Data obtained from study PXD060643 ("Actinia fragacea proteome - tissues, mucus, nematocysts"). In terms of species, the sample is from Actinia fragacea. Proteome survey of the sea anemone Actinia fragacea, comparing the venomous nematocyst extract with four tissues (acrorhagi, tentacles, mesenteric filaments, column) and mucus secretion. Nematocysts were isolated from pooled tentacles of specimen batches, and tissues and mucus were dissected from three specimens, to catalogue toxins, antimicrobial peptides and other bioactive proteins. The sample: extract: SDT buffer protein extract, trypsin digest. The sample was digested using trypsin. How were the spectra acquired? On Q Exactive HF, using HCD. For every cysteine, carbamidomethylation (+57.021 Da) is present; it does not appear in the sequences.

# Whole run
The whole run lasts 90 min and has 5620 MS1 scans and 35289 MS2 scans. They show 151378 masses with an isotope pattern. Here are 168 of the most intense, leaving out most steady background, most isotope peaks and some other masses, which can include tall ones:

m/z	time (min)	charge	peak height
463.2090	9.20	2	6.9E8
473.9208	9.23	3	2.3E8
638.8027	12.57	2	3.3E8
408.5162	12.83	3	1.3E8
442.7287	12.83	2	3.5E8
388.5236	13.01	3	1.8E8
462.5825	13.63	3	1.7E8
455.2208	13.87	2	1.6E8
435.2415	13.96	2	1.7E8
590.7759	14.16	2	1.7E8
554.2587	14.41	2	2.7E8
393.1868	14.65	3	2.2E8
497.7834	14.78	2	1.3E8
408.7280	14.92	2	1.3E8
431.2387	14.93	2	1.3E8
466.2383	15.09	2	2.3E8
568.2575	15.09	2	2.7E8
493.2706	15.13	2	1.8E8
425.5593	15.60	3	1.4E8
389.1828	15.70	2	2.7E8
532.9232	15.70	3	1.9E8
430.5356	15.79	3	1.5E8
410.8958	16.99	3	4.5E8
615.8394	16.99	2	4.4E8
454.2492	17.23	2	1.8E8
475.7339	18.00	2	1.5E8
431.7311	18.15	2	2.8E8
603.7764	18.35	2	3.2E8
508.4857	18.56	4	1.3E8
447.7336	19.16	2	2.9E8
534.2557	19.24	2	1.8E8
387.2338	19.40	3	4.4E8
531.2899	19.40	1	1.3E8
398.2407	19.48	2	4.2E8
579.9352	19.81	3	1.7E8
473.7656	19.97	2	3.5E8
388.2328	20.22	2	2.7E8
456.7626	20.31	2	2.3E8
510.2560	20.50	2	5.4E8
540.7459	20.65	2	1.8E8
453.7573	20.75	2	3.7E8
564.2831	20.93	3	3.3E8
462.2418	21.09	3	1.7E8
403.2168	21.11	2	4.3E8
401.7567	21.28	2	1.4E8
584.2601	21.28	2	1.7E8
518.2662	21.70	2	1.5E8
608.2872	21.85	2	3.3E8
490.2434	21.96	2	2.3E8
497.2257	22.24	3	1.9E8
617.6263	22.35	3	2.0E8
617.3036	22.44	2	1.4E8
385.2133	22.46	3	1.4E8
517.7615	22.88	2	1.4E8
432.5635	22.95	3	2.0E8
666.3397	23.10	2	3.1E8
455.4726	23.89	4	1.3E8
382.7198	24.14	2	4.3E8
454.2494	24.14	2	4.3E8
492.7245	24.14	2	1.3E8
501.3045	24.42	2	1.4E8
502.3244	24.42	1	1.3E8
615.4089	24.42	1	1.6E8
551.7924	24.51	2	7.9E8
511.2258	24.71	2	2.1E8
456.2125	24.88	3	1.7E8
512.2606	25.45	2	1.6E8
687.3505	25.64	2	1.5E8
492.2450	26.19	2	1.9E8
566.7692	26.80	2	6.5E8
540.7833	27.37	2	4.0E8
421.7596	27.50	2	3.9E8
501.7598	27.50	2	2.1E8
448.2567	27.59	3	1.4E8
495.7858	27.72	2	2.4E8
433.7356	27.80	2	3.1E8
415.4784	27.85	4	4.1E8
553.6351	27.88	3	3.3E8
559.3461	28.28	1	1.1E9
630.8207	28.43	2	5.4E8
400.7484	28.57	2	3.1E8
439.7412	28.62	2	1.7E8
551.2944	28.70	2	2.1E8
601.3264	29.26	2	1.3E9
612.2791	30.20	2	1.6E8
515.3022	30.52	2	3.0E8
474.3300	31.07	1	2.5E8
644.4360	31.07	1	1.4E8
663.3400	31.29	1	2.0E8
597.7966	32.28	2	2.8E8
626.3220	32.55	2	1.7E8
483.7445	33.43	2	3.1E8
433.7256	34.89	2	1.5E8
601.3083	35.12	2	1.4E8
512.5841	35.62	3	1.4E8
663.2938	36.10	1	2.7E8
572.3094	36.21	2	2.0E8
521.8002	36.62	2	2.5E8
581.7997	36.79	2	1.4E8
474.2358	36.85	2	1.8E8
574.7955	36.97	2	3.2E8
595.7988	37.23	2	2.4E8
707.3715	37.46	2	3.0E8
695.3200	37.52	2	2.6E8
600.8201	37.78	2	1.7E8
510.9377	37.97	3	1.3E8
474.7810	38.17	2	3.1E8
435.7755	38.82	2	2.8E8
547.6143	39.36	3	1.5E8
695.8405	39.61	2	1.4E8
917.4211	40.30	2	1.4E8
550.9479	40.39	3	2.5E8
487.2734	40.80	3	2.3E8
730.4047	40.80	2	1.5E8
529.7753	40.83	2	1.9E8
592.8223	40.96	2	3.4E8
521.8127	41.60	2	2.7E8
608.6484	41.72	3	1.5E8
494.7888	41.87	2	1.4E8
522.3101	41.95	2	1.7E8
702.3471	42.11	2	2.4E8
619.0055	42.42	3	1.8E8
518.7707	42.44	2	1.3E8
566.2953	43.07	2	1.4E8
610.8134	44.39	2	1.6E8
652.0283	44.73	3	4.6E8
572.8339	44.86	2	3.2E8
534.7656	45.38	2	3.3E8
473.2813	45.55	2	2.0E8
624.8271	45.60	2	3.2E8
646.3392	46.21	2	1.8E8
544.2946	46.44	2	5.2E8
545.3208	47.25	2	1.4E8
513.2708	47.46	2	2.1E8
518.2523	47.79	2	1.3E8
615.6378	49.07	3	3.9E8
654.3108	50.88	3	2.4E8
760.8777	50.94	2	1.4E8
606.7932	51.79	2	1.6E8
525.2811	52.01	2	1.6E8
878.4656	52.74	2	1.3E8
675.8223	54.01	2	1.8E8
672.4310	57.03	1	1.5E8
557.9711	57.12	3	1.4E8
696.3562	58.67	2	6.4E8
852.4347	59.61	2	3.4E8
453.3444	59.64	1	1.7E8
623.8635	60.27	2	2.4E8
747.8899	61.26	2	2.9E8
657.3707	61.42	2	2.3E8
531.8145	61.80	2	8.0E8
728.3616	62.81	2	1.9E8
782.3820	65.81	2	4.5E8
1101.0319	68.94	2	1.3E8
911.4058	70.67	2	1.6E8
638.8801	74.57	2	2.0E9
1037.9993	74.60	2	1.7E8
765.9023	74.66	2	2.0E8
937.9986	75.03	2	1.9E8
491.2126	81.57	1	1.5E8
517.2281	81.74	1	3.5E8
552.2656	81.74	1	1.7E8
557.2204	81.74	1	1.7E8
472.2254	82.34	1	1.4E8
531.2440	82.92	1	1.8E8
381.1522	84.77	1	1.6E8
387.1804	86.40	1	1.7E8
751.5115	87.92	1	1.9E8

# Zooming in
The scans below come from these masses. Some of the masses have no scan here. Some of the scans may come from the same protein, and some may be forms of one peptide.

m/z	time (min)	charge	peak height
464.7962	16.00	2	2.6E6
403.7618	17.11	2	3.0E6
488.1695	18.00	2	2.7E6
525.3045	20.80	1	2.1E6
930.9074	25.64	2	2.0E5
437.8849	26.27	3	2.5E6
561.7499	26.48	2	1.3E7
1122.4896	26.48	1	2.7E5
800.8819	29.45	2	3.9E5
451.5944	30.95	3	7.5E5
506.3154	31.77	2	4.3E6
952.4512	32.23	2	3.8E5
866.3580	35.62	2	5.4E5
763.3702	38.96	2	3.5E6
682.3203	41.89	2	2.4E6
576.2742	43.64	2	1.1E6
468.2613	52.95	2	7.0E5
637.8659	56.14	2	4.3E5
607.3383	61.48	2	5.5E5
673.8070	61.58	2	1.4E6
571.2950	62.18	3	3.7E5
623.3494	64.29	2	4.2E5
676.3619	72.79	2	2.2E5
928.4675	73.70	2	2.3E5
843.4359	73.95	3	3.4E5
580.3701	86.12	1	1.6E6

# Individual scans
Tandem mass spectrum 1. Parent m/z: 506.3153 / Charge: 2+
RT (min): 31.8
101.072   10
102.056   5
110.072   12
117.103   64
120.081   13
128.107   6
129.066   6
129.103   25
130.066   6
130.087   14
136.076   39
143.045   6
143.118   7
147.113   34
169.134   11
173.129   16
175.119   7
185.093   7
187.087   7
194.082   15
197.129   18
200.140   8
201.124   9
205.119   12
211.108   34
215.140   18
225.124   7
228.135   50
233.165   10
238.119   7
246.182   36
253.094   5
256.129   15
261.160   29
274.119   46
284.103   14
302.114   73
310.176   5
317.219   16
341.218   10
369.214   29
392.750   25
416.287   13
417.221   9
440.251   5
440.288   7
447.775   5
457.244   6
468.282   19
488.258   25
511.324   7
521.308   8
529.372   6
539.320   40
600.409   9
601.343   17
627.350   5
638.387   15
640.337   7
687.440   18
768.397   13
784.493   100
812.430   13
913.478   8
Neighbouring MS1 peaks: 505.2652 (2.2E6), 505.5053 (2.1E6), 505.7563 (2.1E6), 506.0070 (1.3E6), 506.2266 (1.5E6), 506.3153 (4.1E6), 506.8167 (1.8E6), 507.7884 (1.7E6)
Best candidate: VQPSALVAVK
Confidence: almost certain
Competing matches: none close
From: Chondroitin proteoglycan 4-like (LOC116300878, A0A6P8IG77, Actinia tenebrosa)
Labelled peaks:
m/z 784.493: y8
m/z 228.135: b2
m/z 539.320: internal-PSALVA
m/z 246.182: y2
m/z 211.108: b2-NH3
m/z 147.113: y1
m/z 369.214: internal-PSAL
m/z 129.103: y1-H2O
m/z 392.750: y8++
m/z 468.282: internal-PSALV
m/z 687.440: y7
m/z 317.219: y3
m/z 256.129: internal-PSA
m/z 130.087: y1-NH3
m/z 416.287: y4
m/z 101.072: imm. Q
m/z 600.409: y6
m/z 200.140: a2
m/z 238.119: internal-PSA-H2O
m/z 529.372: y5
m/z 447.775: y9-H2O++

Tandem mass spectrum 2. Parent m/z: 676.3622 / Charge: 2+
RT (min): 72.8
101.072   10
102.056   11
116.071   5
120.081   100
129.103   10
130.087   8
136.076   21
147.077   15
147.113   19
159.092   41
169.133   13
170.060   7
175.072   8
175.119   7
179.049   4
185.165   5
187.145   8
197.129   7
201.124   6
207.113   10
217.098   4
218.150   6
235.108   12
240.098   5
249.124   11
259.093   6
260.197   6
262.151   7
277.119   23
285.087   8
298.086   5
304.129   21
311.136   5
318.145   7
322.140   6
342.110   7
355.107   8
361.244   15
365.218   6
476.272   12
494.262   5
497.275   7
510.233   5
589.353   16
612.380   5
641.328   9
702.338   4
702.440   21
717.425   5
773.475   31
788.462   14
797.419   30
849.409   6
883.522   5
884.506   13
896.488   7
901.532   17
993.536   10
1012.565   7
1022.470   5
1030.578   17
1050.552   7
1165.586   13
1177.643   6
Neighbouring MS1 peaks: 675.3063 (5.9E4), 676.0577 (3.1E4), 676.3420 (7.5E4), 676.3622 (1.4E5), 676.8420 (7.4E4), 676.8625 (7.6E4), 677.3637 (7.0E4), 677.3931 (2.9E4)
Best candidate: SSFEQALLDTIK
Confidence: almost certain
Competing matches: none close
From: Sushi, von Willebrand factor type A, EGF and pentraxin domain-containing protein 1-like (LOC116305052, A0A6P8IXJ0, Actinia tenebrosa)
Labelled peaks:
m/z 120.081: imm. F
m/z 773.475: y7
m/z 277.119: internal-FE
m/z 304.129: b3-H2O
m/z 702.440: y6
m/z 147.113: y1
m/z 901.532: y8
m/z 1030.578: y9
m/z 589.353: y5
m/z 361.244: y3
m/z 147.077: a2
m/z 884.506: y8-NH3
m/z 235.108: internal-SF
m/z 476.272: y4
m/z 249.124: internal-FE-CO
m/z 102.056: imm. E
m/z 207.113: internal-SF-CO
m/z 101.072: imm. Q
m/z 129.103: y1-H2O
m/z 175.072: b2
m/z 130.087: y1-NH3
m/z 1012.565: y9-H2O
m/z 1177.643: y10
m/z 322.140: b3
m/z 260.197: y2
m/z 883.522: y8-H2O
m/z 217.098: internal-SF-H2O

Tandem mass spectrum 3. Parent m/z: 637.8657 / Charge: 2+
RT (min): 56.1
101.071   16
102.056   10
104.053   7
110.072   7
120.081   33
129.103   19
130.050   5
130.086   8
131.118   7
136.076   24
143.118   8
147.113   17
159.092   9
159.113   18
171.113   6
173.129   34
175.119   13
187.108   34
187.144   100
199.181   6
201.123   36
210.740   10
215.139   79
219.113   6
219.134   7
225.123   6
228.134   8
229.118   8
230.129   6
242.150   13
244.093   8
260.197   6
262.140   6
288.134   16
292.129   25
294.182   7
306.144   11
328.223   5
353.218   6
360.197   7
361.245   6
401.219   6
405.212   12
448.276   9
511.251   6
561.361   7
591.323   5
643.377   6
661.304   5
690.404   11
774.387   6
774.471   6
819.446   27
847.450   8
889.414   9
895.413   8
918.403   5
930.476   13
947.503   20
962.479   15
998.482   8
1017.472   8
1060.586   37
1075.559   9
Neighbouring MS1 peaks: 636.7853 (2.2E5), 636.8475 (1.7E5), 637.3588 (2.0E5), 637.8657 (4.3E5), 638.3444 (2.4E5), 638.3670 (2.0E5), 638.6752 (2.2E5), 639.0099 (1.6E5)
Best candidate: TILQEELSTLK
Confidence: almost certain
Competing matches: none close
From: GRIP and coiled-coil domain-containing protein 2-like isoform X1 (LOC116303111, A0A6P8INM4, Actinia tenebrosa)
Labelled peaks:
m/z 187.144: a2
m/z 215.139: b2
m/z 1060.586: y9
m/z 819.446: y7
m/z 947.503: y8
m/z 129.103: y1-H2O
m/z 147.113: y1
m/z 101.071: imm. Q
m/z 930.476: y8-NH3
m/z 690.404: y6
m/z 102.056: imm. E
m/z 448.276: y4
m/z 130.086: y1-NH3
m/z 561.361: y5
m/z 361.245: y3
m/z 401.219: y7-H2O++
m/z 260.197: y2
m/z 328.223: b3

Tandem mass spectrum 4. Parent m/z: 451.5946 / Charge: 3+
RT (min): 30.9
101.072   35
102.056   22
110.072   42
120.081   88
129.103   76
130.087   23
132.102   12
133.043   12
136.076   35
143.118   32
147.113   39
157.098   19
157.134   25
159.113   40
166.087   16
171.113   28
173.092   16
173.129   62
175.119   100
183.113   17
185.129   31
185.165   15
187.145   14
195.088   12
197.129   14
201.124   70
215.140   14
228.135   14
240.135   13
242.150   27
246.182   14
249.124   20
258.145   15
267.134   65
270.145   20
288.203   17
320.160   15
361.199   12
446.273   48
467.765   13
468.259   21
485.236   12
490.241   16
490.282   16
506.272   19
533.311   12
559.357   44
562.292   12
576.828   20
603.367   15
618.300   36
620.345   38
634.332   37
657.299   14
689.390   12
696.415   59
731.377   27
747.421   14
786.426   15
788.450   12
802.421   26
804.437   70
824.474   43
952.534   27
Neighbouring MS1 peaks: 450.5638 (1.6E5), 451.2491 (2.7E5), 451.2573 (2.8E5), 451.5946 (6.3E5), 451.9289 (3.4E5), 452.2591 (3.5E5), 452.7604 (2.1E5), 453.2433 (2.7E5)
Best candidate: ISSLQQHISALR
Confidence: almost certain
Competing matches: none close
From: Early endosome antigen 1-like (LOC116305142, A0A6P8IUA8, Actinia tenebrosa)
Labelled peaks:
m/z 175.119: y1
m/z 201.124: b2
m/z 173.129: a2
m/z 696.415: y6
m/z 446.273: y4
m/z 559.357: y5
m/z 824.474: y7
m/z 110.072: imm. H
m/z 620.345: y11++
m/z 101.072: imm. Q
m/z 952.534: y8
m/z 468.259: y8-NH3++
m/z 270.145: b3-H2O
m/z 576.828: y10++
m/z 288.203: y2
m/z 183.113: b2-H2O
m/z 467.765: y8-H2O++
m/z 533.311: y9++

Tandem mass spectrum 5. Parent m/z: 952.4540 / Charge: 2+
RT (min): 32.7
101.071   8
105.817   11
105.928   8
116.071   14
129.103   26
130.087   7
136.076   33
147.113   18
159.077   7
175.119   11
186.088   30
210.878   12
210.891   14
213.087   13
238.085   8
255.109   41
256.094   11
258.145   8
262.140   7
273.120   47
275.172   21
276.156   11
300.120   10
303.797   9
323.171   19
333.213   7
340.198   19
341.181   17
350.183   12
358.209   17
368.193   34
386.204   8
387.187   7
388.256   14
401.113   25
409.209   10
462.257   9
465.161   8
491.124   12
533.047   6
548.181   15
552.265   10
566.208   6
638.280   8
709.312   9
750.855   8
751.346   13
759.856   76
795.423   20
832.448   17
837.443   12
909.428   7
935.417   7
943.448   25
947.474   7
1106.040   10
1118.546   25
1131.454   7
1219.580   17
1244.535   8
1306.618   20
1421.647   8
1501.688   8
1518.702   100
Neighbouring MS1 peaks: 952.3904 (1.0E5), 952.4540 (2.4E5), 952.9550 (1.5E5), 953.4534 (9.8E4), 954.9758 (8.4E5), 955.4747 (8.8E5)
Best candidate: QGSIPDSTGNDSSGNVLGAK
Confidence: almost certain
Competing matches: none close
From: Uncharacterized protein LOC116302374 (LOC116302374, A0A6P8IKM9, Actinia tenebrosa)
Labelled peaks:
m/z 1518.702: y16
m/z 759.856: y16++
m/z 273.120: b3
m/z 255.109: b3-H2O
m/z 368.193: b4-H2O
m/z 186.088: b2
m/z 129.103: y1-H2O
m/z 943.448: precursor-H2O++
m/z 1118.546: y12
m/z 275.172: y3
m/z 1306.618: y14
m/z 147.113: y1
m/z 832.448: y9
m/z 358.209: a4
m/z 388.256: y4
m/z 213.087: internal-PD
m/z 751.346: y16-NH3++
m/z 256.094: b3-NH3
m/z 300.120: internal-PDS
m/z 1421.647: y15
m/z 258.145: y3-NH3
m/z 101.071: a1
m/z 386.204: b4
m/z 750.855: y16-H2O++
m/z 1501.688: y16-NH3
m/z 947.474: y10
m/z 159.077: internal-TG
m/z 130.087: y1-NH3

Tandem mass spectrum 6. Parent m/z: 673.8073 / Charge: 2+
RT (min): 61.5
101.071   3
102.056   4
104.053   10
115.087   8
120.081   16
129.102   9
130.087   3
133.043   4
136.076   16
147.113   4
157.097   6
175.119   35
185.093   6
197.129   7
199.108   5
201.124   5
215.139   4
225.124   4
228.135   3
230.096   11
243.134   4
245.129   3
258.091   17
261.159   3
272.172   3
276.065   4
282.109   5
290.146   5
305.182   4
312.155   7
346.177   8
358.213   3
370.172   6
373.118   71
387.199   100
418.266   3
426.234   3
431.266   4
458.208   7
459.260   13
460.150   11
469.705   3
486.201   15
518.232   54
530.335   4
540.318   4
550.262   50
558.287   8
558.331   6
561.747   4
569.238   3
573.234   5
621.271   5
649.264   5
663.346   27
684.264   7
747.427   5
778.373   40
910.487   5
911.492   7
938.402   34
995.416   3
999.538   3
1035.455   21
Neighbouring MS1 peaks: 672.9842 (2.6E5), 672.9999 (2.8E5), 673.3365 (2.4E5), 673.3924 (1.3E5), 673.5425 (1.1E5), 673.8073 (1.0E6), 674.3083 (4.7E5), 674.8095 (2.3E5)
Best candidate: [-17.0265]-QISPCDLYPDR
Confidence: almost certain
Competing matches: none close
From: Mucin-5AC-like (LOC116293413, A0A6P8HLS4, Actinia tenebrosa)
Labelled peaks:
m/z 387.199: y3
m/z 373.118: internal-PCD
m/z 518.232: y8++
m/z 550.262: y4
m/z 778.373: y6
m/z 175.119: y1
m/z 938.402: y7
m/z 663.346: y5
m/z 1035.455: y8
m/z 258.091: internal-PC
m/z 136.076: imm. Y
m/z 486.201: internal-PCDL
m/z 230.096: internal-PC-CO
m/z 460.150: internal-SPCD
m/z 312.155: b3
m/z 684.264: b6
m/z 458.208: internal-ISPC
m/z 197.129: a2
m/z 370.172: y3-NH3
m/z 157.097: internal-SP-CO
m/z 185.093: internal-SP
m/z 649.264: internal-PCDLY
m/z 290.146: y2
m/z 201.124: internal-IS
m/z 133.043: imm. C(cam)
m/z 561.747: y9++
m/z 225.124: b2
m/z 276.065: internal-CD
m/z 101.071: imm. Q
m/z 469.705: y7++
m/z 569.238: b5

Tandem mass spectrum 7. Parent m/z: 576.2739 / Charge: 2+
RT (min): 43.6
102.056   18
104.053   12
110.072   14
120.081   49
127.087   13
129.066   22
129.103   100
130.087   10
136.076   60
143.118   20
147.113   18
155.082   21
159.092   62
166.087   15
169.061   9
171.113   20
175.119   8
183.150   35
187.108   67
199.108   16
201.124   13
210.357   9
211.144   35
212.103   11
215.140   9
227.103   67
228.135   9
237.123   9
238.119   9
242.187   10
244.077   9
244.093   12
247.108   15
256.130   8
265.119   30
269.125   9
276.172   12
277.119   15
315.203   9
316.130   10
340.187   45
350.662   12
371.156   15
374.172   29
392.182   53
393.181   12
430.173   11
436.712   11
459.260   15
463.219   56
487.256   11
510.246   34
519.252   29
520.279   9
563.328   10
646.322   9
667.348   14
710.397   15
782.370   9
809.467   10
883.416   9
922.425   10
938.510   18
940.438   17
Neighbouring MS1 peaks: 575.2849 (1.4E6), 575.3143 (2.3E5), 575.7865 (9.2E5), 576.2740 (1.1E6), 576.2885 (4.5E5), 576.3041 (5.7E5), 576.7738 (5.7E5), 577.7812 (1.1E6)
Best candidate: GGPGTDFKPEF
Confidence: almost certain
Competing matches: none close
From: 40S ribosomal protein S10-like (LOC116306921, A0A6P8J0E9, Actinia tenebrosa)
Labelled peaks:
m/z 392.182: y3
m/z 120.081: imm. F
m/z 510.246: y9-H2O++
m/z 519.252: y9++
m/z 374.172: y3-H2O
m/z 102.056: imm. E
m/z 940.438: y8
m/z 166.087: y1
m/z 277.119: y2-H2O
m/z 371.156: internal-PGTD
m/z 667.348: y5
m/z 212.103: b3
m/z 922.425: y8-H2O
m/z 520.279: y4
m/z 782.370: y6
m/z 646.322: internal-PGTDFK
m/z 238.119: internal-PGT-H2O
m/z 883.416: y7
m/z 269.125: b4
m/z 256.130: internal-PGT

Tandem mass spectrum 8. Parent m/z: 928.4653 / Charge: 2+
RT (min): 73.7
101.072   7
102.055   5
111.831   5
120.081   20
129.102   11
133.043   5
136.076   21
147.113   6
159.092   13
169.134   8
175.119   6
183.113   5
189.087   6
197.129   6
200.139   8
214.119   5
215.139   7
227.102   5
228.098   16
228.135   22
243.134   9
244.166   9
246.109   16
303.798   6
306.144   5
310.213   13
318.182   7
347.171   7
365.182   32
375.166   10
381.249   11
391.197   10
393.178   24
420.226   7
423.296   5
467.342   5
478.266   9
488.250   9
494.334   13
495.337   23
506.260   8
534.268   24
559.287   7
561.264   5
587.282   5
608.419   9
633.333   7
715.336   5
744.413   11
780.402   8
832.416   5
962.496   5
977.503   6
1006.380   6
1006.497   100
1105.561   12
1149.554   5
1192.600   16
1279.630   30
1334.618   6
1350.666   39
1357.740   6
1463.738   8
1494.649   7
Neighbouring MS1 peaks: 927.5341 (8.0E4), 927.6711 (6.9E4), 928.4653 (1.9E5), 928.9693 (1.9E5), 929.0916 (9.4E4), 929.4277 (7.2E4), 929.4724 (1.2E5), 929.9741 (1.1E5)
Best candidate: STGFIASSVPEFVNSWK
Confidence: almost certain
Competing matches: none close
From: Mucin-5AC-like (LOC116293413, A0A6P8HLS4, Actinia tenebrosa)
Labelled peaks:
m/z 1006.497: y8
m/z 1350.666: y12
m/z 365.182: a4
m/z 1279.630: y11
m/z 393.178: b4
m/z 534.268: y4
m/z 120.081: imm. F
m/z 1192.600: y10
m/z 228.098: b3-H2O
m/z 246.109: b3
m/z 159.092: imm. W
m/z 1105.561: y9
m/z 129.102: y1-H2O
m/z 375.166: b4-H2O
m/z 478.266: a5
m/z 488.250: b5-H2O
m/z 169.134: internal-VP-CO
m/z 780.402: y6
m/z 506.260: b5
m/z 1463.738: y13
m/z 318.182: internal-GFI
m/z 559.287: b6-H2O
m/z 420.226: y3
m/z 633.333: y5
m/z 197.129: internal-VP
m/z 189.087: b2
m/z 147.113: y1
m/z 587.282: internal-PEFVN
m/z 306.144: internal-TGF
m/z 832.416: b9-H2O
m/z 102.055: imm. E
m/z 214.119: internal-VN
m/z 227.102: internal-PE

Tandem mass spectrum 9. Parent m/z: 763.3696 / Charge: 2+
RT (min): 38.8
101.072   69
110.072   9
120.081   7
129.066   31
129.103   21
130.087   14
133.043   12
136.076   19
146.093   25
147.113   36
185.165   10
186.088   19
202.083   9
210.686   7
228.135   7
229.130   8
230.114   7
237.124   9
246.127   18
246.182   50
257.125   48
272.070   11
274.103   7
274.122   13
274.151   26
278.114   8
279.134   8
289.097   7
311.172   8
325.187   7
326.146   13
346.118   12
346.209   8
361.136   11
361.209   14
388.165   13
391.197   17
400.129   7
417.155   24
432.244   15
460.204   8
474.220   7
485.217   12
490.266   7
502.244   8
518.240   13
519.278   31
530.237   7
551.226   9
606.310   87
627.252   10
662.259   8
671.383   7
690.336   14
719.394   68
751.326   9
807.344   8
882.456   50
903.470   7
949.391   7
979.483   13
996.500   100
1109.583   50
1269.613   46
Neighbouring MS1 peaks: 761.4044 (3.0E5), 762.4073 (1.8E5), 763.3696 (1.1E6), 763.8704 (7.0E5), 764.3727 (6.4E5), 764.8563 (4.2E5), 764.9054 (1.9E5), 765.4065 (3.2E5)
Best candidate: AGQCLNYLSSADVK
Confidence: almost certain
Competing matches: none close
From: Uncharacterized protein LOC116301264 (LOC116301264, A0A6P8IHA3, Actinia tenebrosa)
Labelled peaks:
m/z 996.500: y9
m/z 606.310: y6
m/z 101.072: a2
m/z 719.394: y7
m/z 1109.583: y10
m/z 246.182: y2
m/z 882.456: y8
m/z 257.125: b3
m/z 1269.613: y11
m/z 147.113: y1
m/z 519.278: y5
m/z 129.066: b2
m/z 417.155: b4
m/z 129.103: y1-H2O
m/z 136.076: imm. Y
m/z 186.088: internal-GQ
m/z 246.127: internal-CL-CO
m/z 391.197: internal-LNY
m/z 432.244: y4
m/z 130.087: y1-NH3
m/z 690.336: y12-H2O++
m/z 361.209: y3
m/z 388.165: internal-CLN
m/z 274.122: internal-CL
m/z 133.043: imm. C(cam)
m/z 346.118: internal-GQC
m/z 361.136: internal-SSAD
m/z 627.252: b6-NH3
m/z 551.226: internal-CLNY
m/z 229.130: a3
m/z 502.244: a5
m/z 807.344: b7
m/z 278.114: internal-NY
m/z 530.237: b5
m/z 228.135: internal-LN
m/z 274.103: internal-SAD
m/z 400.129: b4-NH3
m/z 289.097: internal-QC

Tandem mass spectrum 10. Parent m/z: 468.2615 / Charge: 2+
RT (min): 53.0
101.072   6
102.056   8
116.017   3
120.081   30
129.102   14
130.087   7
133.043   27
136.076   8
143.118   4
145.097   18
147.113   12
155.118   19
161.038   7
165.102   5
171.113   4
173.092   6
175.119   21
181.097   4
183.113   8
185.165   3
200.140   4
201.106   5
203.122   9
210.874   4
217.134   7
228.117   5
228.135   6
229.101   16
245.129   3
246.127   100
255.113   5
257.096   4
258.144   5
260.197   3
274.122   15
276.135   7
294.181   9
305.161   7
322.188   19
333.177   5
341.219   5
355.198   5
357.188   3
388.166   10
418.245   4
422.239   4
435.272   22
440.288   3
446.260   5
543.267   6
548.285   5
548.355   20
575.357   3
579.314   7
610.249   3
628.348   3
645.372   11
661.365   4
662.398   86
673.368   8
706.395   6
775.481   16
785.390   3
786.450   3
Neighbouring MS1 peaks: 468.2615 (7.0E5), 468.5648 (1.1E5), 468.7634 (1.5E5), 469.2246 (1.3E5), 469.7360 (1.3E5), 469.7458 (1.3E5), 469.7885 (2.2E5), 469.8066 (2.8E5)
Best candidate: CLNLLFR
Confidence: almost certain
Competing matches: none close
From: Uncharacterized protein LOC116301264 (LOC116301264, A0A6P8IHA3, Actinia tenebrosa)
Labelled peaks:
m/z 246.127: a2
m/z 662.398: y5
m/z 120.081: imm. F
m/z 133.043: a1
m/z 435.272: y3
m/z 175.119: y1
m/z 548.355: y4
m/z 322.188: y2
m/z 775.481: y6
m/z 274.122: b2
m/z 645.372: y5-NH3
m/z 388.166: b3
m/z 305.161: y2-NH3
m/z 228.135: internal-LN
m/z 341.219: internal-LNL
m/z 200.140: internal-LN-CO
m/z 418.245: y3-NH3

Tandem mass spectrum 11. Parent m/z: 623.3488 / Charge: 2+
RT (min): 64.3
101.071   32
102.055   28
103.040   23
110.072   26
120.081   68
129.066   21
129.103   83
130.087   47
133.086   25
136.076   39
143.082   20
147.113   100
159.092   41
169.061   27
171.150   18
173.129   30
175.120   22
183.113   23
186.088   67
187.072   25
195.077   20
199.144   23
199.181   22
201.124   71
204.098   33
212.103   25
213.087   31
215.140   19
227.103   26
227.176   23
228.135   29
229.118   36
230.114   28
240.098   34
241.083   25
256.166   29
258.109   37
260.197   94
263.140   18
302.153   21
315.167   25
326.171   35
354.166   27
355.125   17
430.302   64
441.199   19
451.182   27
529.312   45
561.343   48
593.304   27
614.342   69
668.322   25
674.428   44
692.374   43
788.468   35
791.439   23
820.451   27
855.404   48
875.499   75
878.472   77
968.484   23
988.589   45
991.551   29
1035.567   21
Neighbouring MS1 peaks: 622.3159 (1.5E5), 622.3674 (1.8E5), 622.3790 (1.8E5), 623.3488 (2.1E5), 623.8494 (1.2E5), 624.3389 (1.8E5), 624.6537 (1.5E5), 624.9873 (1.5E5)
Best candidate: QELSNLMGILK
Confidence: almost certain
Competing matches: none close
From: Early endosome antigen 1-like (LOC116305142, A0A6P8IUA8, Actinia tenebrosa)
Labelled peaks:
m/z 147.113: y1
m/z 260.197: y2
m/z 129.103: y1-H2O
m/z 875.499: y8
m/z 614.342: precursor-H2O++
m/z 430.302: y4
m/z 855.404: b8-H2O
m/z 561.343: y5
m/z 130.087: y1-NH3
m/z 988.589: y9
m/z 674.428: y6
m/z 258.109: b2
m/z 788.468: y7
m/z 240.098: b2-H2O
m/z 101.071: a1
m/z 102.055: imm. E
m/z 230.114: a2
m/z 354.166: b3-NH3
m/z 315.167: internal-LSN
m/z 241.083: b2-NH3
m/z 668.322: b6-NH3
m/z 968.484: b9-H2O
m/z 302.153: internal-LMG
m/z 441.199: b4-NH3

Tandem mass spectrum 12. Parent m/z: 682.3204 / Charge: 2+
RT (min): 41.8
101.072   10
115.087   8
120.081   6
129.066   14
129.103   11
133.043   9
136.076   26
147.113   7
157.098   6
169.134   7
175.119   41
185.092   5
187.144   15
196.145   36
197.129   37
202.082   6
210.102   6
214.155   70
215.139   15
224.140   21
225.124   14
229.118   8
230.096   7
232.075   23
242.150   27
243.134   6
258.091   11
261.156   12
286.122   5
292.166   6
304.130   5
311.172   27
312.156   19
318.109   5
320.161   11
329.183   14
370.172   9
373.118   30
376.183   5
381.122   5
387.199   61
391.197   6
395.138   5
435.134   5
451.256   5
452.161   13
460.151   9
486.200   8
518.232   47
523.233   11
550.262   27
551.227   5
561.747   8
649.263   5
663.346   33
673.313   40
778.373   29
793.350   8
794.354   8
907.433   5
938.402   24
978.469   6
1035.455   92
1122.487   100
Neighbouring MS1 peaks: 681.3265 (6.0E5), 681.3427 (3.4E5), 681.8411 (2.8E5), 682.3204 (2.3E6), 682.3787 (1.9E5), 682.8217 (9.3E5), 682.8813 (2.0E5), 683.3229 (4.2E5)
Relative to scan 6, the neutral mass is about 17.03 Da heavier. The peaks in common include scan 6's y3, y4, y5, y6, y7, y8, y8++ and y9++. Shifted by that mass: that scan's b2 to 242.150, b3 to 329.183.
Best candidate: QISPCDLYPDR
Confidence: almost certain
Competing matches: none close
From: Mucin-5AC-like (LOC116293413, A0A6P8HLS4, Actinia tenebrosa)
Labelled peaks:
m/z 1122.487: y9
m/z 1035.455: y8
m/z 214.155: a2
m/z 387.199: y3
m/z 518.232: y8++
m/z 175.119: y1
m/z 673.313: precursor-H2O++
m/z 663.346: y5
m/z 373.118: internal-PCD
m/z 778.373: y6
m/z 242.150: b2
m/z 311.172: b3-H2O
m/z 550.262: y4
m/z 136.076: imm. Y
m/z 938.402: y7
m/z 224.140: b2-H2O
m/z 312.156: b3-NH3
m/z 329.183: b3
m/z 225.124: b2-NH3
m/z 258.091: internal-PC
m/z 101.072: a1
m/z 370.172: y3-NH3
m/z 133.043: imm. C(cam)
m/z 460.151: internal-SPCD
m/z 561.747: y9++
m/z 486.200: internal-PCDL
m/z 229.118: internal-DL
m/z 230.096: internal-PC-CO
m/z 157.098: internal-SP-CO
m/z 649.263: internal-PCDLY
m/z 185.092: internal-SP

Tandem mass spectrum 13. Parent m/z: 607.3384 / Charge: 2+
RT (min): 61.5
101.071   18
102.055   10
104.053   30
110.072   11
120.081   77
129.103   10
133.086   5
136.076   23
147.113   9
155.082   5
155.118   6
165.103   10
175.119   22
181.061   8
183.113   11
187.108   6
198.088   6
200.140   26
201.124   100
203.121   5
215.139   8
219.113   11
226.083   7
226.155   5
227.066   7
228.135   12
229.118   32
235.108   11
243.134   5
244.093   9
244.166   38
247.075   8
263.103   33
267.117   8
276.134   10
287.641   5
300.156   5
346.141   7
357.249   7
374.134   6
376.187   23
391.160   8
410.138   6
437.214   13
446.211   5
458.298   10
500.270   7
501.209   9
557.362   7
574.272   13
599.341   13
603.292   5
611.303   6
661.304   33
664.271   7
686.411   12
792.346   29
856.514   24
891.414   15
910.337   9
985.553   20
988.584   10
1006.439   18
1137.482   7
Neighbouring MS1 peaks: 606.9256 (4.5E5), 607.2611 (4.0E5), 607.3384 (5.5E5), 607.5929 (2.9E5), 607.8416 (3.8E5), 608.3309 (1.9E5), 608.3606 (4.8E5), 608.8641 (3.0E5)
Best candidate: DLEGLEVTLPK
Confidence: almost certain
Competing matches: none close
From: Adrenodoxin-like protein 1, mitochondrial (LOC116302765, A0A6P8INQ1, Actinia tenebrosa)
Labelled peaks:
m/z 201.124: a2
m/z 244.166: y2
m/z 229.118: b2
m/z 856.514: y8
m/z 985.553: y9
m/z 686.411: y6
m/z 458.298: y4
m/z 129.103: y1-H2O
m/z 102.055: imm. E
m/z 147.113: y1
m/z 357.249: y3
m/z 557.362: y5
m/z 226.155: y2-H2O
m/z 300.156: internal-LEG

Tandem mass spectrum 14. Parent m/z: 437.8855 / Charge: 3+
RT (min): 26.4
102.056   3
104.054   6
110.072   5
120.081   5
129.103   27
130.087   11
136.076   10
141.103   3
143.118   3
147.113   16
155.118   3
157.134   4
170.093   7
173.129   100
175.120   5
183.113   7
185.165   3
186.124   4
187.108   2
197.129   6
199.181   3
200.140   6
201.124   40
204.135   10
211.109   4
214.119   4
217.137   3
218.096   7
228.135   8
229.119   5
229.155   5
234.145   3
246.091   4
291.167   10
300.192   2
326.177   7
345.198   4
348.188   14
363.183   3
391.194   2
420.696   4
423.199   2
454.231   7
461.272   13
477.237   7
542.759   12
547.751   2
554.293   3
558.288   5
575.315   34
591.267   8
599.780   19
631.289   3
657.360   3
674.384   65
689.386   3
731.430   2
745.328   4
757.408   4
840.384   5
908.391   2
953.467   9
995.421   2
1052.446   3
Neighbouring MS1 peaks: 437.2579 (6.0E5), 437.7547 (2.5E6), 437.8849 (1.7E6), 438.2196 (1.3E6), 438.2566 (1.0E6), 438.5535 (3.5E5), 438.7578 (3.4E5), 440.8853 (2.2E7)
Best candidate: INMLDRDYSGK
Confidence: almost certain
Competing matches: none close
From: Sorcin-like isoform X1 (LOC116305206, A0A6P8IVC6, Actinia tenebrosa)
Labelled peaks:
m/z 129.103: y1-H2O
m/z 599.780: y10++
m/z 147.113: y1
m/z 542.759: y9++
m/z 130.087: y1-NH3
m/z 291.167: y3
m/z 204.135: y2
m/z 136.076: imm. Y
m/z 953.467: y8
m/z 591.267: y10-NH3++
m/z 228.135: b2
m/z 477.237: y8++
m/z 454.231: y4
m/z 200.140: a2
m/z 104.054: imm. M
m/z 840.384: y7
m/z 211.109: b2-NH3
m/z 186.124: y2-H2O
m/z 420.696: y7++
m/z 363.183: y6++
m/z 187.108: y2-NH3

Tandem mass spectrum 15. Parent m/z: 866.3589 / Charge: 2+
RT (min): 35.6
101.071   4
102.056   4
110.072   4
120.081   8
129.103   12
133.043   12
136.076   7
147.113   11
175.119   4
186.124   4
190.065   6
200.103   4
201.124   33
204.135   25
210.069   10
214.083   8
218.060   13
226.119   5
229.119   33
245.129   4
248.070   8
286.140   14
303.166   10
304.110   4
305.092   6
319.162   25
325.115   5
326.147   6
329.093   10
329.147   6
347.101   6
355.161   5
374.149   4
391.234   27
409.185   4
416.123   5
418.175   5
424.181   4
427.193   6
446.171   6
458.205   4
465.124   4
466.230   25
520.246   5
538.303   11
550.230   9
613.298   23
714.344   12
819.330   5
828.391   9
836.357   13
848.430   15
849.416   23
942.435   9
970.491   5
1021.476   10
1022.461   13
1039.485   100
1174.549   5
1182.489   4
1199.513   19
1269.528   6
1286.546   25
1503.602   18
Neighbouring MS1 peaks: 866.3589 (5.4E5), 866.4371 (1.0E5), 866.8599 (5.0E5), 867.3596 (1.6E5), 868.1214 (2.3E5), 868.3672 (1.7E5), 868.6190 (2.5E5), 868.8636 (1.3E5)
Best candidate: VEGCSCPNNTFFDGK
Confidence: almost certain
Competing matches: none close
From: Mucin-5AC-like (LOC116293413, A0A6P8HLS4, Actinia tenebrosa)
Labelled peaks:
m/z 1039.485: y9
m/z 229.119: b2
m/z 201.124: a2
m/z 466.230: y4
m/z 1286.546: y11
m/z 319.162: y3
m/z 204.135: y2
m/z 613.298: y5
m/z 1199.513: y10
m/z 1503.602: y13
m/z 286.140: b3
m/z 1022.461: y9-NH3
m/z 218.060: internal-GC
m/z 129.103: y1-H2O
m/z 133.043: imm. C(cam)
m/z 714.344: y6
m/z 147.113: y1
m/z 329.093: internal-EGC-H2O
m/z 1021.476: y9-H2O
m/z 942.435: y8
m/z 828.391: y7
m/z 120.081: imm. F
m/z 248.070: internal-CS
m/z 446.171: b4
m/z 347.101: internal-EGC
m/z 326.147: internal-PNN
m/z 1269.528: y11-NH3
m/z 427.193: internal-PNNT
m/z 305.092: internal-GCS
m/z 190.065: internal-GC-CO
m/z 520.246: y9++
m/z 418.175: a4
m/z 186.124: y2-H2O
m/z 1182.489: y10-NH3
m/z 465.124: internal-GCSC
m/z 102.056: imm. E

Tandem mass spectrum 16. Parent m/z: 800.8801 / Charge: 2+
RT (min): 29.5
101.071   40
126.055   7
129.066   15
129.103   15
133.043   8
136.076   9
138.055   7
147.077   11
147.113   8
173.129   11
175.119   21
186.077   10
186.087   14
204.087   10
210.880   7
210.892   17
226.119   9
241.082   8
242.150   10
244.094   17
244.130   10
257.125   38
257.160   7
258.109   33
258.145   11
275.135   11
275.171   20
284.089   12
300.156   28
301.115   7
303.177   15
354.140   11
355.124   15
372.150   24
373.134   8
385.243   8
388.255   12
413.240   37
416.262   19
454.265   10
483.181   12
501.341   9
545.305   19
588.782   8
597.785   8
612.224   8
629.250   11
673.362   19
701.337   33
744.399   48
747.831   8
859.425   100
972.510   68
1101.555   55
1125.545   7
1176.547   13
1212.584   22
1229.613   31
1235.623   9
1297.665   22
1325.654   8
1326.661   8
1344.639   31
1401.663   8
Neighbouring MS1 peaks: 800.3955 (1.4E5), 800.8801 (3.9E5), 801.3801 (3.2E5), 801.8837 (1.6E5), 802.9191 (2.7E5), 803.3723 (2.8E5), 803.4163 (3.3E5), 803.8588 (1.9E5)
Best candidate: AGQDQEIDAQELQR
Confidence: almost certain
Competing matches: none close
From: Sorcin-like isoform X1 (LOC116305206, A0A6P8IVC6, Actinia tenebrosa)
Labelled peaks:
m/z 859.425: y7
m/z 972.510: y8
m/z 1101.555: y9
m/z 744.399: y6
m/z 101.071: a2
m/z 257.125: b3
m/z 258.109: internal-QE
m/z 1344.639: y11
m/z 1229.613: y10
m/z 300.156: internal-IDA
m/z 372.150: b4
m/z 1212.584: y10-NH3
m/z 175.119: y1
m/z 416.262: y3
m/z 673.362: y5
m/z 545.305: y4
m/z 244.094: internal-QD
m/z 355.124: b4-NH3
m/z 303.177: y2
m/z 129.066: b2
m/z 186.087: internal-GQ
m/z 483.181: b5-NH3
m/z 354.140: b4-H2O
m/z 629.250: b6
m/z 242.150: internal-LQ
m/z 612.224: b6-NH3
m/z 373.134: internal-DQE
m/z 301.115: internal-GQD

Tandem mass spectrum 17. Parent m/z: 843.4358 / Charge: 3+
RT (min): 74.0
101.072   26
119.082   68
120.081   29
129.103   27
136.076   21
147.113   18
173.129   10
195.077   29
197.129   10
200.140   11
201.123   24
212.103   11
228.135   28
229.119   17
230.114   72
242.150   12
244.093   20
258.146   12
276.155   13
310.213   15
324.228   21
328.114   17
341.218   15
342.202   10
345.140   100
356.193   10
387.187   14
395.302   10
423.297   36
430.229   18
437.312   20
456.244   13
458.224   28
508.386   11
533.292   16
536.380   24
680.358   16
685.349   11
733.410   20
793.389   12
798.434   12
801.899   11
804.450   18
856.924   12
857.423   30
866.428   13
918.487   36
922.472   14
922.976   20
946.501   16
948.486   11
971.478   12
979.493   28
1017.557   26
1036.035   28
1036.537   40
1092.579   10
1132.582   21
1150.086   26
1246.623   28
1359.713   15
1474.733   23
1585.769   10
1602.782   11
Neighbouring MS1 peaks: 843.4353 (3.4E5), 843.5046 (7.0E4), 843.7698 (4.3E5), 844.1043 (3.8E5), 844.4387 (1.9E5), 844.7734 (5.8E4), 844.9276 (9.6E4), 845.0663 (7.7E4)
Best candidate: TQDILNLQQDLNDVNASLKEEK
Confidence: almost certain
Competing matches: none close
From: Early endosome antigen 1-like (LOC116305142, A0A6P8IUA8, Actinia tenebrosa)
Labelled peaks:
m/z 345.140: b3
m/z 230.114: b2
m/z 1036.537: b9-H2O
m/z 918.487: y8
m/z 857.423: y15-NH3++
m/z 1036.035: y18++
m/z 1246.623: y11
m/z 228.135: internal-LN
m/z 458.224: b4
m/z 979.493: y17++
m/z 129.103: y1-H2O
m/z 101.072: imm. Q
m/z 1017.557: y9
m/z 1150.086: y20++
m/z 201.123: internal-SL
m/z 1474.733: y13
m/z 1132.582: y10
m/z 922.976: y16++ isotope
m/z 733.410: y6
m/z 244.093: internal-QD
m/z 147.113: y1
m/z 430.229: a4
m/z 804.450: y7
m/z 328.114: b3-NH3
m/z 229.119: internal-DI
m/z 680.358: y12++
m/z 533.292: y4
m/z 341.218: internal-ILN
m/z 1359.713: y12
m/z 922.472: y16++
m/z 387.187: y3-H2O
m/z 276.155: y2
m/z 456.244: internal-DILN
m/z 798.434: b7
m/z 793.389: y14-NH3++
m/z 242.150: internal-LQ
m/z 856.924: y15-H2O++
m/z 258.146: y2-H2O
m/z 1602.782: y14
m/z 801.899: y14++
m/z 212.103: b2-H2O
m/z 200.140: internal-LN-CO
m/z 685.349: b6
m/z 1585.769: y14-NH3
m/z 356.193: internal-NLQ
m/z 342.202: internal-DIL
m/z 173.129: internal-SL-CO
m/z 1092.579: y19++

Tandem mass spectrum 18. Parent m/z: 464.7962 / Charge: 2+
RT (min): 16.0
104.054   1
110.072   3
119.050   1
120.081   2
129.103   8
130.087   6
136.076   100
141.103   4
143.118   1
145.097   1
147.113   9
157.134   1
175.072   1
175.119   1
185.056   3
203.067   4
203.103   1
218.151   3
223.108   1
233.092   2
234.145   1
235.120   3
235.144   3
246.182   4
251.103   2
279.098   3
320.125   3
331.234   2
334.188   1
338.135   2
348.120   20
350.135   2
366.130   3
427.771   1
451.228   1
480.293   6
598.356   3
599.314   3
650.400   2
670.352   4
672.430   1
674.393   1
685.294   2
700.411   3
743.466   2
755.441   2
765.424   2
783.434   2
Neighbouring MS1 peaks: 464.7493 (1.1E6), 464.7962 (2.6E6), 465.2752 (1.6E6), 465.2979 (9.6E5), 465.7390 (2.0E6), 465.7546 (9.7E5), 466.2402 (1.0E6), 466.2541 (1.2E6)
Best candidate: QLKVELAK
Confidence: less likely
Competing matches: KAVALDIAK (less likely)
More than one sequence is compatible with the scan.
From: Early endosome antigen 1-like (LOC116305142, A0A6P8IUA8, Actinia tenebrosa), if the peptide is right
Labelled peaks, assuming the first:
m/z 147.113: y1
m/z 129.103: y1-H2O
m/z 130.087: y1-NH3
m/z 218.151: y2
m/z 598.356: b5
m/z 331.234: y3

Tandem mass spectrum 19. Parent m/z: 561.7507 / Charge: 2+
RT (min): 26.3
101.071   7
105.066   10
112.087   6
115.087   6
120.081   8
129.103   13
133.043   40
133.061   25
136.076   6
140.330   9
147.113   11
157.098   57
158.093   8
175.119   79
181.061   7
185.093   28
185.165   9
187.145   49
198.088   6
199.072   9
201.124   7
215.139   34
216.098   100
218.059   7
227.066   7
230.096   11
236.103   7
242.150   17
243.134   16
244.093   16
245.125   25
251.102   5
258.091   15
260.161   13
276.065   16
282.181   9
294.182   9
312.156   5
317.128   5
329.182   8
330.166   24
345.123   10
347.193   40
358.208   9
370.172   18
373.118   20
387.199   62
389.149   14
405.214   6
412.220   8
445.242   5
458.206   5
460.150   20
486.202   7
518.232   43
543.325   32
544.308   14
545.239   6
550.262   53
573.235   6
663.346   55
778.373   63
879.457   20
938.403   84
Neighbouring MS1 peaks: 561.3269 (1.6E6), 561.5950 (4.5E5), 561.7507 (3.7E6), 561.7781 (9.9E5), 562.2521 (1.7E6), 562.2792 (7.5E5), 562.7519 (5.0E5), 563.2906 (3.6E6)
Relative to scan 12, the neutral mass is about 241.14 Da lighter. Shared peaks include scan 12's y1, y3, y4, y5, y6, y7 and y8++.
Best candidate: SPCDLYPDR
Confidence: almost certain
Competing matches: none close
From: Mucin-5AC-like (LOC116293413, A0A6P8HLS4, Actinia tenebrosa)
Labelled peaks:
m/z 938.403: y7
m/z 175.119: y1
m/z 778.373: y6
m/z 387.199: y3
m/z 157.098: a2
m/z 663.346: y5
m/z 550.262: y4
m/z 518.232: y8++
m/z 133.043: imm. C(cam)
m/z 185.093: b2
m/z 373.118: internal-PCD
m/z 460.150: b4
m/z 370.172: y3-NH3
m/z 276.065: internal-CD
m/z 258.091: internal-PC
m/z 389.149: internal-CDL
m/z 230.096: internal-PC-CO
m/z 345.123: b3
m/z 158.093: y1-NH3
m/z 486.202: internal-PCDL
m/z 112.087: imm. R-NH3
m/z 545.239: a5
m/z 136.076: imm. Y
m/z 573.235: b5
m/z 317.128: a3

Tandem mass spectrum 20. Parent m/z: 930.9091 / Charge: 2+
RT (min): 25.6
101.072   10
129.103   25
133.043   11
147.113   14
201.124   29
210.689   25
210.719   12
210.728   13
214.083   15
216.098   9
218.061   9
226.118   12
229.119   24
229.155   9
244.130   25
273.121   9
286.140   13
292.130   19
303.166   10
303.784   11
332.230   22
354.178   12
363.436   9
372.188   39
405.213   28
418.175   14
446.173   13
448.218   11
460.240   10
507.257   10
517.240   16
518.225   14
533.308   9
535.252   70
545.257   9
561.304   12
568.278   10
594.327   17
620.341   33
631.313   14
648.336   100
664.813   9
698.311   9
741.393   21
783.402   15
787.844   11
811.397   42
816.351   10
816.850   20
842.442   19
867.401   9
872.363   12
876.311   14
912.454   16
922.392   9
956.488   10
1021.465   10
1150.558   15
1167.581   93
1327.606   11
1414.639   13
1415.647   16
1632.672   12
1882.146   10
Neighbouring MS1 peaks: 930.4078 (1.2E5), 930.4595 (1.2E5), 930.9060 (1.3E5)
Best candidate: VEGCSCPNNTFFDGKK picked at isotope +1
Confidence: almost certain
Competing matches: none close
From: Mucin-5AC-like (LOC116293413, A0A6P8HLS4, Actinia tenebrosa)
Labelled peaks:
m/z 1167.581: y10
m/z 201.124: a2
m/z 129.103: y1-H2O
m/z 229.119: b2
m/z 332.230: y3
m/z 741.393: y6
m/z 816.850: y14++ isotope
m/z 842.442: y7
m/z 594.327: y5
m/z 1415.647: y12 isotope
m/z 1150.558: y10-NH3
m/z 147.113: y1
m/z 418.175: a4
m/z 1414.639: y12
m/z 286.140: b3
m/z 446.173: b4
m/z 872.363: y15-NH3++
m/z 448.218: internal-FDGK
m/z 787.844: y13++
m/z 1327.606: y11
m/z 133.043: imm. C(cam)
m/z 956.488: y8
m/z 816.351: y14++

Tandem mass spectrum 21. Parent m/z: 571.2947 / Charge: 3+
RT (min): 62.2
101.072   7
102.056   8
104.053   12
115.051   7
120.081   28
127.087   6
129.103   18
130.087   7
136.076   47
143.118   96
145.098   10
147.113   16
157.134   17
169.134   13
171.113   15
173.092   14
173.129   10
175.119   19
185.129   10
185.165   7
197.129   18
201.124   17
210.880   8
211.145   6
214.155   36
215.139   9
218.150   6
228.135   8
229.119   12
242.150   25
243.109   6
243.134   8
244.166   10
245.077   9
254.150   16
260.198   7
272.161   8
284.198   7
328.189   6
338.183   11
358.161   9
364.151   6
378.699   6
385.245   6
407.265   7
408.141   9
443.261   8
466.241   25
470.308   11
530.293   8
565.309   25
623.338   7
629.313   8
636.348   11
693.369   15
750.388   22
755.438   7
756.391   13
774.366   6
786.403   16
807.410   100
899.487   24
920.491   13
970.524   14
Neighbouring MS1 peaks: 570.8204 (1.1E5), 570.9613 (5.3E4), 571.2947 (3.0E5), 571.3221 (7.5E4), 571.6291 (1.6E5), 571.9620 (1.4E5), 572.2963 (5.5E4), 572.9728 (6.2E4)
Best candidate: no reliable match

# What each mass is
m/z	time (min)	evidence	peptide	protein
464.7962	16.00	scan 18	QLKVELAK (only a guess)	Early endosome antigen 1-like (A0A6P8IUA8), if the peptide is right
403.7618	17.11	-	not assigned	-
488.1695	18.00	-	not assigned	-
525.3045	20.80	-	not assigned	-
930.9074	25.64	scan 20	VEGCSCPNNTFFDGKK picked at isotope +1	Mucin-5AC-like (A0A6P8HLS4)
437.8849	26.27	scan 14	INMLDRDYSGK	Sorcin-like isoform X1 (A0A6P8IVC6)
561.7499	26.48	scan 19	SPCDLYPDR	Mucin-5AC-like (A0A6P8HLS4)
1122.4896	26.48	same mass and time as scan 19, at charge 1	SPCDLYPDR	Mucin-5AC-like (A0A6P8HLS4)
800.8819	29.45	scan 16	AGQDQEIDAQELQR	Sorcin-like isoform X1 (A0A6P8IVC6)
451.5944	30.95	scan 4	ISSLQQHISALR	Early endosome antigen 1-like (A0A6P8IUA8)
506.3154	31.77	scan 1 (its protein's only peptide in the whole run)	VQPSALVAVK	Chondroitin proteoglycan 4-like (A0A6P8IG77) (rests on one peptide)
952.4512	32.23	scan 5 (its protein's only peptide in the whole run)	QGSIPDSTGNDSSGNVLGAK	Uncharacterized protein LOC116302374 (A0A6P8IKM9) (rests on one peptide)
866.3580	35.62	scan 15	VEGCSCPNNTFFDGK	Mucin-5AC-like (A0A6P8HLS4)
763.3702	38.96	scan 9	AGQCLNYLSSADVK	Uncharacterized protein LOC116301264 (A0A6P8IHA3)
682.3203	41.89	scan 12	QISPCDLYPDR	Mucin-5AC-like (A0A6P8HLS4)
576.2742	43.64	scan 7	GGPGTDFKPEF	40S ribosomal protein S10-like (A0A6P8J0E9)
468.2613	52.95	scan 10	CLNLLFR	Uncharacterized protein LOC116301264 (A0A6P8IHA3)
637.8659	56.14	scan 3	TILQEELSTLK	GRIP and coiled-coil domain-containing protein 2-like isoform X1 (A0A6P8INM4)
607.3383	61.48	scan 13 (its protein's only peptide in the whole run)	DLEGLEVTLPK	Adrenodoxin-like protein 1, mitochondrial (A0A6P8INQ1) (rests on one peptide)
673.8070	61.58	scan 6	[-17.0265]-QISPCDLYPDR	Mucin-5AC-like (A0A6P8HLS4)
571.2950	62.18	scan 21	not assigned	-
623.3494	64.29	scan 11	QELSNLMGILK	Early endosome antigen 1-like (A0A6P8IUA8)
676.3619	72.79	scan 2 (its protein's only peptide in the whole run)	SSFEQALLDTIK	Sushi, von Willebrand factor type A, EGF and pentraxin domain-containing protein 1-like (A0A6P8IXJ0) (rests on one peptide)
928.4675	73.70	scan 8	STGFIASSVPEFVNSWK	Mucin-5AC-like (A0A6P8HLS4)
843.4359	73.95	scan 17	TQDILNLQQDLNDVNASLKEEK	Early endosome antigen 1-like (A0A6P8IUA8)
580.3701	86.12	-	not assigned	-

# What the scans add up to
- Scans 4, 11 and 17: 3 peptides of Early endosome antigen 1-like (LOC116305142, A0A6P8IUA8, Actinia tenebrosa). These scans cover residues 160-181, 330-341 and 835-845 of its 963 residues. Scan 18 may belong here too.
- Scans 6, 8, 12, 15, 19 and 20: 5 peptides of Mucin-5AC-like (LOC116293413, A0A6P8HLS4, Actinia tenebrosa). These scans cover residues 1559-1575, 1585-1595 and 1714-1729 of its 1848 residues.
- Scans 9 and 10: 2 peptides of Uncharacterized protein LOC116301264 (LOC116301264, A0A6P8IHA3, Actinia tenebrosa). These scans cover residues 47-53 and 210-223 of its 317 residues.
- Scans 14 and 16: 2 peptides of Sorcin-like isoform X1 (LOC116305206, A0A6P8IVC6, Actinia tenebrosa). These scans cover residues 35-48 and 71-81 of its 190 residues.